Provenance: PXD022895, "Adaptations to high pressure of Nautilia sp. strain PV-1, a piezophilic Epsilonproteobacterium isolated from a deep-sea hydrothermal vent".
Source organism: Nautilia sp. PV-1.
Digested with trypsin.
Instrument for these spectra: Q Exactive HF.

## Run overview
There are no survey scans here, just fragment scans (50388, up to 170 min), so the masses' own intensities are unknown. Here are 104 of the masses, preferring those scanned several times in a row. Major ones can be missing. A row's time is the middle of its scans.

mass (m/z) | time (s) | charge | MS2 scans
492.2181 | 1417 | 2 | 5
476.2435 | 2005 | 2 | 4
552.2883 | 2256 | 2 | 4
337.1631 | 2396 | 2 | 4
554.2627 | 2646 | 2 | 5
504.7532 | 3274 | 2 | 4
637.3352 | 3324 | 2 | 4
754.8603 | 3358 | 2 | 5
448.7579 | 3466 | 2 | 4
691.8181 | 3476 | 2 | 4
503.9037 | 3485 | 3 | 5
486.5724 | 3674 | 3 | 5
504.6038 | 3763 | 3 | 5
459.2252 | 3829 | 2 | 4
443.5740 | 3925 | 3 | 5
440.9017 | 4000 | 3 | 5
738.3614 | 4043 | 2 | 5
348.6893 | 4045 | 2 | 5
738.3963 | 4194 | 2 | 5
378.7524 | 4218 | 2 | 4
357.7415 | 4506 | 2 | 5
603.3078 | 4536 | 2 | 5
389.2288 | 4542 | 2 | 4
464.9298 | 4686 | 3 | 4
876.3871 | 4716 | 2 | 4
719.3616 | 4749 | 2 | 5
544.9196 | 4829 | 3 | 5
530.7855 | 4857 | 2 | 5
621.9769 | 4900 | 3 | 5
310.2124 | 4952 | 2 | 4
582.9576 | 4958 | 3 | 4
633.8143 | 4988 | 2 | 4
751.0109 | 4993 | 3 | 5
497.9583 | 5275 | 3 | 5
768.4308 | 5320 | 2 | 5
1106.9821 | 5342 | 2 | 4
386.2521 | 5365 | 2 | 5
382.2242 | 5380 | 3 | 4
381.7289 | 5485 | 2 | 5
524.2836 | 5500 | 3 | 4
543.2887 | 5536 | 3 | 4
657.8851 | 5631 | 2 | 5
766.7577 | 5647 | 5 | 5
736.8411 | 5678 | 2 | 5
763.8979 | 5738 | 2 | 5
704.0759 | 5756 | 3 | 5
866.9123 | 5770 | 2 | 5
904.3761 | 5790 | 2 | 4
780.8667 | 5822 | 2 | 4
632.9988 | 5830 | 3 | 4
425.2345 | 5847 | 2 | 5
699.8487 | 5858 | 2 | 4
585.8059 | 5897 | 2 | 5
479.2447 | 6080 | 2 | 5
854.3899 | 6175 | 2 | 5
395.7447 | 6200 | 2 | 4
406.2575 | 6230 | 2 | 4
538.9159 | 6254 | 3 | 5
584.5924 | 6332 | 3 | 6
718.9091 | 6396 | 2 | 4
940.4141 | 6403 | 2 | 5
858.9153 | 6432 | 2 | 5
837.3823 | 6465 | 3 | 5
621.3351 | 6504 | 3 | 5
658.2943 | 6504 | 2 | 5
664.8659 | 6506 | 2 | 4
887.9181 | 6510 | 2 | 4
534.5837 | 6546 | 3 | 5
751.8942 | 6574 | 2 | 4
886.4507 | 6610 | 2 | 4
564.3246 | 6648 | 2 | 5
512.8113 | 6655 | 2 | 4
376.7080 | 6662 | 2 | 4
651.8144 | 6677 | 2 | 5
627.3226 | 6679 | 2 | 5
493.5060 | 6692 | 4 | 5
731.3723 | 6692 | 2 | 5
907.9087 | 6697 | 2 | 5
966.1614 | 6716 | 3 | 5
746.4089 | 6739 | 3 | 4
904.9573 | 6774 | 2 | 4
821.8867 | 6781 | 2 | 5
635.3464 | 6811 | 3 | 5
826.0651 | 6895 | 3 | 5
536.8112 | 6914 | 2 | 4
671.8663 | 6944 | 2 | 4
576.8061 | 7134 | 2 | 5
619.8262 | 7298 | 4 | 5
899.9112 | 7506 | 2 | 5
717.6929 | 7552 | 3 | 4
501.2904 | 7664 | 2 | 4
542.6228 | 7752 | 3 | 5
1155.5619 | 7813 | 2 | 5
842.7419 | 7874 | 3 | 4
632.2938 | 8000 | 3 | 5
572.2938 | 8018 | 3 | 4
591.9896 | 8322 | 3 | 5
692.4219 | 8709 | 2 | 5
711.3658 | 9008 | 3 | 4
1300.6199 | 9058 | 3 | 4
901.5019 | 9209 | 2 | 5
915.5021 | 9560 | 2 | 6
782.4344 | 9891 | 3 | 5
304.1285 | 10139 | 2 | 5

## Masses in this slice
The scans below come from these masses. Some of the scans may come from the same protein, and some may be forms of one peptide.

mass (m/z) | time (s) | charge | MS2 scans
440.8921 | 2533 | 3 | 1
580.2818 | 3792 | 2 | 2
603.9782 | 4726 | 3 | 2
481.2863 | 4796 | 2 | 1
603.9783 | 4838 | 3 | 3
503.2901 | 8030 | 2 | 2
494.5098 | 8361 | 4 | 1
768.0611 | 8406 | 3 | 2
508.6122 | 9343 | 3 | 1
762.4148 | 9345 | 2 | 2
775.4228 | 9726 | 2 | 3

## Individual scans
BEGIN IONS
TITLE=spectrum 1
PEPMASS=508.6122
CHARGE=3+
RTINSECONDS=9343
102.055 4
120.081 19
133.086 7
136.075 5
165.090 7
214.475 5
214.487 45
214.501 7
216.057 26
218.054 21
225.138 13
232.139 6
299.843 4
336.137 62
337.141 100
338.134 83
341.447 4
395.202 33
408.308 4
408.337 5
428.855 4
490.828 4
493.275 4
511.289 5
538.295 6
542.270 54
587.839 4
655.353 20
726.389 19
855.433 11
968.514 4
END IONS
Ion assignments: y4 (542.270), y3 (395.202), y5 (655.353), y6 (726.389), F immonium (120.081), y7 (855.433), b6-H2O (538.295), y2 (232.139), Y immonium (136.075), y8 (968.514), E immonium (102.055)
Top hit: LGANSLLEALFYGR (secure)
From: Succinate dehydrogenase flavoprotein subunit (NAMH_1053, B9L9Z4, Nautilia profundicola)

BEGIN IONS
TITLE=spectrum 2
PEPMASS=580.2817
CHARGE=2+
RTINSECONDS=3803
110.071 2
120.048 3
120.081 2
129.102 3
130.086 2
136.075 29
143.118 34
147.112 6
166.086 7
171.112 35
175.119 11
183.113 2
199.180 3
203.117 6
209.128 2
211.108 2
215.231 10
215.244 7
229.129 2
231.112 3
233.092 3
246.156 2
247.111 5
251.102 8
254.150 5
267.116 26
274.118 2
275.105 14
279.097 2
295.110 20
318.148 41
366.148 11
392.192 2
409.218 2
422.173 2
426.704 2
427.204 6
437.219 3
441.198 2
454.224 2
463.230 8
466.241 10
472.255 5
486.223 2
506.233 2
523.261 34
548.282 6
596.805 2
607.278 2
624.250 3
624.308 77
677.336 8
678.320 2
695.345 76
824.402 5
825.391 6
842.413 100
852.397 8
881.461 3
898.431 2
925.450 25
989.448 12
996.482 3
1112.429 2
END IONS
Ion assignments: y8 (842.413), y6 (624.308), y7 (695.345), b3 (318.148), b2 (171.112), y5 (523.261), a2 (143.118), Y immonium (136.075), int M(ox)F-CO (267.116), y9-CH4SO (925.450), int M(ox)F (295.110), y9 (989.448), y1 (175.119), int M(ox)FA (366.148), y4 (466.241), y7-H2O (677.336), y8-NH3 (825.391), prec-CH4SO^2 (548.282), b5-CH4SO (472.255), int VM(ox) (247.111), y8-H2O (824.402), b3-CH4SO (254.150), y6-NH3 (607.278), y3-NH3 (392.192), y2-NH3 (229.129), F immonium (120.081), y9-H2O^2 (486.223), y3 (409.218), y5-NH3 (506.233), y2 (246.156), y7-NH3 (678.320)
Top hit: AVM(ox)FATGGYAR (secure)
From: Succinate dehydrogenase flavoprotein subunit (NAMH_1053, B9L9Z4, Nautilia profundicola)

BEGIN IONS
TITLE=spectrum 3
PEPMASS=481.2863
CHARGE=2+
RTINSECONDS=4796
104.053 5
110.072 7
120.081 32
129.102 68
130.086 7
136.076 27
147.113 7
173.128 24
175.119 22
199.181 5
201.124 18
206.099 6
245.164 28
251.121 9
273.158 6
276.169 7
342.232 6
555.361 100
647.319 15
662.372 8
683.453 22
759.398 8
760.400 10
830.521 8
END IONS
Ion assignments: none
Top hit: not identified

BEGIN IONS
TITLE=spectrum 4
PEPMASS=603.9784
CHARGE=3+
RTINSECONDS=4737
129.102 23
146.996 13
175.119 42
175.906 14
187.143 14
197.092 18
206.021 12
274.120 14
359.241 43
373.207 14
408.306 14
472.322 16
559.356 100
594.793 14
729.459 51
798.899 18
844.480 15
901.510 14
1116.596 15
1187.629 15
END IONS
Ion assignments: y5 (559.356), y7 (729.459), y3 (359.241), y1 (175.119), y16^2 (798.899), b2-NH3 (197.092), y4 (472.322), y12 (1187.629), y11 (1116.596), y8 (844.480), y9 (901.510)
Top hit: VNSNAHANTGDGLSILAR (secure)
From: Succinate dehydrogenase flavoprotein subunit (NAMH_1053, B9L9Z4, Nautilia profundicola)

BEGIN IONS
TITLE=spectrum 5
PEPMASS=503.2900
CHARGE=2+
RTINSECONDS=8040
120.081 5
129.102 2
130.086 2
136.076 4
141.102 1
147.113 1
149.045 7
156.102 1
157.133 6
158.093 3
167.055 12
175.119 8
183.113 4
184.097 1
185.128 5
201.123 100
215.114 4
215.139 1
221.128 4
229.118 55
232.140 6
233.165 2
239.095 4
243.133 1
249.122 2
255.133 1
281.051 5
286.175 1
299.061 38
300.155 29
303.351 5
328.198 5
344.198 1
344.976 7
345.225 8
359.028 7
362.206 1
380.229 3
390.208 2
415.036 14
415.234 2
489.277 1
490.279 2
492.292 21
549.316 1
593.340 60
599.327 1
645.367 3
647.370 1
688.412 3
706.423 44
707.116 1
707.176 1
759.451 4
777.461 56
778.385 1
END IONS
Ion assignments: a2 (201.123), y5 (593.340), y7 (777.461), b2 (229.118), y6 (706.423), b3 (300.155), y4 (492.292), y3 (345.225), y1 (175.119), int LA-CO (157.133), y2 (232.140), F immonium (120.081), y3-NH3 (328.198), int LA (185.128), y7-H2O (759.451), y2-NH3 (215.114), int TF-CO (221.128), y6-H2O (688.412), y7-H2O^2 (380.229), y1-NH3 (158.093), int TF (249.122), int LTF (362.206), int LT (215.139), int ALT (286.175), int LTF-H2O (344.198)
Top hit: DLALTFLGR (secure)
From: Succinate dehydrogenase flavoprotein subunit (NAMH_1053, B9L9Z4, Nautilia profundicola)

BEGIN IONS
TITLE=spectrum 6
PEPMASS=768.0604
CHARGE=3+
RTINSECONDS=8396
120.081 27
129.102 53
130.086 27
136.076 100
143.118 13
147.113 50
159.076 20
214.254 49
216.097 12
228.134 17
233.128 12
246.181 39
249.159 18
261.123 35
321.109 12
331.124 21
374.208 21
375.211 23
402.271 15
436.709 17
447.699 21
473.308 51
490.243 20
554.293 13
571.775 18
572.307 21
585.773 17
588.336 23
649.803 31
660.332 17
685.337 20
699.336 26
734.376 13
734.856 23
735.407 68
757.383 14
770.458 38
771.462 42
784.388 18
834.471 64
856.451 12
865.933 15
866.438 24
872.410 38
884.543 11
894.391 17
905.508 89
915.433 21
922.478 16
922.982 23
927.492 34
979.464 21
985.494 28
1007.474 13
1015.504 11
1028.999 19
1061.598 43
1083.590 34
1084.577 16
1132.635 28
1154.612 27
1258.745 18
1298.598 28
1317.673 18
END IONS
Ion assignments: none
Top hit: unidentified

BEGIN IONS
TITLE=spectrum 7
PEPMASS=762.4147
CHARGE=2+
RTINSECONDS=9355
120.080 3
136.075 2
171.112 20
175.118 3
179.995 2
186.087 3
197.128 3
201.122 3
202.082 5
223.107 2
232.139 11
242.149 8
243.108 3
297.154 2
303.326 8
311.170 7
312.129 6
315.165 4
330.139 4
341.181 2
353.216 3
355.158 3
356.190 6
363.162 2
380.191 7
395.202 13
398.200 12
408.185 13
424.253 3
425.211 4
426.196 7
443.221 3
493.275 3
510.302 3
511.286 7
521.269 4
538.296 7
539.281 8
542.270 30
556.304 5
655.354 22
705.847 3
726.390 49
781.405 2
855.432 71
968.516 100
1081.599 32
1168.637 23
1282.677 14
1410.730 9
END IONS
The same neutral mass as scan 1, in a different charge state and at about the same time. Recurring here: scan 1's y2, y3, y4, y5, y6, y7 and y8.
Ion assignments: y8 (968.516), y7 (855.432), y6 (726.390), y9 (1081.599), y4 (542.270), y10 (1168.637), y5 (655.354), b2 (171.112), y11 (1282.677), y3 (395.202), y2 (232.139), y13 (1410.730), b3 (242.149), b6-NH3 (539.281), b6-H2O (538.296), b5-NH3 (426.196), b4 (356.190), int NS (202.082), b6 (556.304), b5-H2O (425.211), int NSL (315.165), int GANS (330.139), int GAN (243.108), int AN (186.087), int SL (201.122), y1 (175.118), F immonium (120.080), b5 (443.221), b8-NH3 (781.405), int NSL-H2O (297.154), Y immonium (136.075)
Top hit: LGANSLLEALFYGR (secure)
From: Succinate dehydrogenase flavoprotein subunit (NAMH_1053, B9L9Z4, Nautilia profundicola)

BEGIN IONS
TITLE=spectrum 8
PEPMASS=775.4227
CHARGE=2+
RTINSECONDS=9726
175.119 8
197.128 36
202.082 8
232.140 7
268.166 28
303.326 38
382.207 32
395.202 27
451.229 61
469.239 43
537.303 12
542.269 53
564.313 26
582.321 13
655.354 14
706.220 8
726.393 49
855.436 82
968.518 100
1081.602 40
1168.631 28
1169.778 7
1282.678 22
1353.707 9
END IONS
Against scan 7, the neutral mass is about 26.02 Da heavier. Shared peaks include scan 7's y4, y5, y6, y7, y8, y9, y10 and y11. Moved by the same mass: scan 7's b2 to 197.128, b3 to 268.166, b4 to 382.207, b5 to 469.239, b6 to 582.321.
Ion assignments: y8 (968.518), y7 (855.436), b5-H2O (451.229), y4 (542.269), y6 (726.393), b5 (469.239), y9 (1081.602), b2 (197.128), b4 (382.207), y10 (1168.631), b3 (268.166), y3 (395.202), b6-H2O (564.313), y11 (1282.678), y5 (655.354), b6 (582.321), y12 (1353.707), int NS (202.082), y1 (175.119), y2 (232.140)
Top hit: (+26)-LGANSLLEALFYGR (probable)
From: Succinate dehydrogenase flavoprotein subunit (NAMH_1053, B9L9Z4, Nautilia profundicola)

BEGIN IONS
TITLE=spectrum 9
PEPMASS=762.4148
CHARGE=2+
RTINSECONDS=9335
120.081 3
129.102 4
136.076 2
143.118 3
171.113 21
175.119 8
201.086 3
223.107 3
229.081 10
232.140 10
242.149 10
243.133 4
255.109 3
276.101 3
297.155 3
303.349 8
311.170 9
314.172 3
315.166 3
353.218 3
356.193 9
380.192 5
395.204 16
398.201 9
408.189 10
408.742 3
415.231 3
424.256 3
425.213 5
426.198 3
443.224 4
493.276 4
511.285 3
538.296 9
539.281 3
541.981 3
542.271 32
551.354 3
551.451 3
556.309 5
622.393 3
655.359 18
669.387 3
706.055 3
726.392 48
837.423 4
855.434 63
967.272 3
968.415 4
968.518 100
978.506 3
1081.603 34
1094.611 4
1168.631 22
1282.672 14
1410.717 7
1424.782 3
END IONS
Same precursor as scan 7 and at about the same time. Recurring here: scan 7's y4, y5, y6, y7, y8, y9, y10 and y11.
Ion assignments: y8 (968.518), y7 (855.434), y6 (726.392), y9 (1081.603), y4 (542.271), y10 (1168.631), b2 (171.113), y5 (655.359), y3 (395.204), y11 (1282.672), b3 (242.149), y2 (232.140), b4 (356.193), b6-H2O (538.296), y1 (175.119), b5-H2O (425.213), b6 (556.309), int LE (243.133), y7-H2O (837.423), b5 (443.224), b5-NH3 (426.198), int NSL (315.166), a2 (143.118), a5 (415.231), b6-NH3 (539.281), b7 (669.387), F immonium (120.081), int LEA (314.172), int EA (201.086), int NSL-H2O (297.155), Y immonium (136.076)
Top hit: LGANSLLEALFYGR (secure)
From: Succinate dehydrogenase flavoprotein subunit (NAMH_1053, B9L9Z4, Nautilia profundicola)

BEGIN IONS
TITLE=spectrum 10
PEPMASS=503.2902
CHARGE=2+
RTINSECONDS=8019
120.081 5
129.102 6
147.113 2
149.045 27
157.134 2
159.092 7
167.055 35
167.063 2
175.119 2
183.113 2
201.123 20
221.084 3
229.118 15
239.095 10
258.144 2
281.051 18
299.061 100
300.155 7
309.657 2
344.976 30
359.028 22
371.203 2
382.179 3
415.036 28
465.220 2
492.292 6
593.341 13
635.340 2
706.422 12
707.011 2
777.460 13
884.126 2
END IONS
The same precursor as scan 5 and at about the same time. Shared peaks include scan 5's b2, b3, y1, y4, y5, y6 and y7.
Ion assignments: a2 (201.123), b2 (229.118), y7 (777.460), y5 (593.341), y6 (706.422), b3 (300.155), y4 (492.292), F immonium (120.081), y1 (175.119)
Top hit: DLALTFLGR (secure)
From: Succinate dehydrogenase flavoprotein subunit (NAMH_1053, B9L9Z4, Nautilia profundicola)

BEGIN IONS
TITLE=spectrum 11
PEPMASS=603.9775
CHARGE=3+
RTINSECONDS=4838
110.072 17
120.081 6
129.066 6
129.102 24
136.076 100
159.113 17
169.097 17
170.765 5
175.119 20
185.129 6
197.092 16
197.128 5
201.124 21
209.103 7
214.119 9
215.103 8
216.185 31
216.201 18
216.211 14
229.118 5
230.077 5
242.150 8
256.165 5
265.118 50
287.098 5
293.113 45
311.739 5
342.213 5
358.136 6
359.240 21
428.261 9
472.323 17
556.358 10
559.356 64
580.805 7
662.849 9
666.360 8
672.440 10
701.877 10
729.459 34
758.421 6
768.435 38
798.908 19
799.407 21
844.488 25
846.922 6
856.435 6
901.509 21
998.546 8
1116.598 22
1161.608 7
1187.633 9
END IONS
Same precursor as scan 4, but 2 min later. Recurring here: that scan's y4, y5, y7, y8, y9, y11, y12 and y16^2.
Ion assignments: y5 (559.356), y7 (729.459), y8 (844.488), y11 (1116.598), y9 (901.509), y16^2 M+1 (799.407), y3 (359.240), y1 (175.119), y16^2 (798.908), y4 (472.323), H immonium (110.072), b2-NH3 (197.092), y6 (672.440), b2 (214.119), y12 (1187.633), y13^2 (662.849), y17-H2O^2 (846.922), int GDG (230.077), y3-NH3 (342.213)
Top hit: VNSNAHANTGDGLSILAR (secure)
From: Succinate dehydrogenase flavoprotein subunit (NAMH_1053, B9L9Z4, Nautilia profundicola)

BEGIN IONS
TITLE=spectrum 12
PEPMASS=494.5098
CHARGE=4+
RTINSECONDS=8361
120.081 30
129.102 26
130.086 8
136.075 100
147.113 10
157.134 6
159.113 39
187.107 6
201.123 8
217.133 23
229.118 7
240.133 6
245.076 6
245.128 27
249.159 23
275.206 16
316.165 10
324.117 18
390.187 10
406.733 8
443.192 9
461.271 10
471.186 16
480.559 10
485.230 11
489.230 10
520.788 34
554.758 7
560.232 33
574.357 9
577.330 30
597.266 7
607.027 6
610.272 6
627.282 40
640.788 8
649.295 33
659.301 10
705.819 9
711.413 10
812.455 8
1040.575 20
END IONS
Ion assignments: Y immonium (136.075), y9^2 (520.788), b5 (560.232), y10^2 (577.330), F immonium (120.081), int PF (245.128), y1-H2O (129.102), int PF-CO (217.133), y9 (1040.575), b3-H2O (324.117), y2 (275.206), b4-H2O (471.186), y4 (461.271), y1 (147.113), y6 (711.413), b6 (659.301), int PFA (316.165), y5 (574.357), int LD-CO (201.123), y1-NH3 (130.086), y7^2 (406.733), y7 (812.455), int LD (229.118), b2 (245.076)
Top hit: EDPFAVYLDLTHLGEKK (secure)
From: Succinate dehydrogenase flavoprotein subunit (NAMH_1053, B9L9Z4, Nautilia profundicola)

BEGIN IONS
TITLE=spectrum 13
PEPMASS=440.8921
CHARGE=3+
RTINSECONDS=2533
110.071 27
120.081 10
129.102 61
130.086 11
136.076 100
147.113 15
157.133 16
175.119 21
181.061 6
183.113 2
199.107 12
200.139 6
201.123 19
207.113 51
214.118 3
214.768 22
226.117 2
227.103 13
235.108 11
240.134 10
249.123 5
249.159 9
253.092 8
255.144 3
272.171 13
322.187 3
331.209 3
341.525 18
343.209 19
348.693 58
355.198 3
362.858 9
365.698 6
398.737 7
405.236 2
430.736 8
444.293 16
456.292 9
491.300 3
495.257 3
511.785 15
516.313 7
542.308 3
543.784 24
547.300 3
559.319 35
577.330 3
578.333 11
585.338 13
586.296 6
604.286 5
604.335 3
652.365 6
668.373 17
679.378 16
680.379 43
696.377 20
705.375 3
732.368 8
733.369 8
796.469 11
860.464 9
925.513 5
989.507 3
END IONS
Ion assignments: Y immonium (136.076), a2 (207.113), y9^2 (543.784), y1 (175.119), y3 (343.209), y6-CH4SO (668.373), y9-CH4SO^2 (511.785), y2 (272.171), y5 (585.338), b2 (235.108), y7-CH4SO (796.469), y4 (456.292), y9^3 (362.858), y7 (860.464), y7^2 (430.736), y6 (732.368), y7-CH4SO^2 (398.737), y8-CH4SO (925.513), y2-NH3 (255.144), y8 (989.507), int PEK (355.198), y8^2 (495.257)
Top hit: YAPEKM(ox)ELAPR (secure)
From: Succinate dehydrogenase flavoprotein subunit (NAMH_1053, B9L9Z4, Nautilia profundicola)

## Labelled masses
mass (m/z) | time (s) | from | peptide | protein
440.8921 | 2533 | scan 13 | YAPEKM(ox)ELAPR | Succinate dehydrogenase flavoprotein subunit (B9L9Z4)
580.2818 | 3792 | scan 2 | AVM(ox)FATGGYAR | Succinate dehydrogenase flavoprotein subunit (B9L9Z4)
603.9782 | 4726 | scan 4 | VNSNAHANTGDGLSILAR | Succinate dehydrogenase flavoprotein subunit (B9L9Z4)
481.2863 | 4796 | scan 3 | no label | -
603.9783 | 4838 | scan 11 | VNSNAHANTGDGLSILAR | Succinate dehydrogenase flavoprotein subunit (B9L9Z4)
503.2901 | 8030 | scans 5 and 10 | DLALTFLGR | Succinate dehydrogenase flavoprotein subunit (B9L9Z4)
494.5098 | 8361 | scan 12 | EDPFAVYLDLTHLGEKK | Succinate dehydrogenase flavoprotein subunit (B9L9Z4)
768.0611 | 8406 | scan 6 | no label | -
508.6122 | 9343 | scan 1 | LGANSLLEALFYGR | Succinate dehydrogenase flavoprotein subunit (B9L9Z4)
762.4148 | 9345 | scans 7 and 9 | LGANSLLEALFYGR | Succinate dehydrogenase flavoprotein subunit (B9L9Z4)
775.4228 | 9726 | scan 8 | (+26)-LGANSLLEALFYGR | Succinate dehydrogenase flavoprotein subunit (B9L9Z4)

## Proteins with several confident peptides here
- Scans 1, 2, 4, 5, 7, 8, 9, 10, 11, 12 and 13: 6 peptides of Succinate dehydrogenase flavoprotein subunit (NAMH_1053, B9L9Z4, Nautilia profundicola). These scans cover residues 186-196, 200-217, 265-275, 294-310, 320-328 and 384-397 of its 568 residues.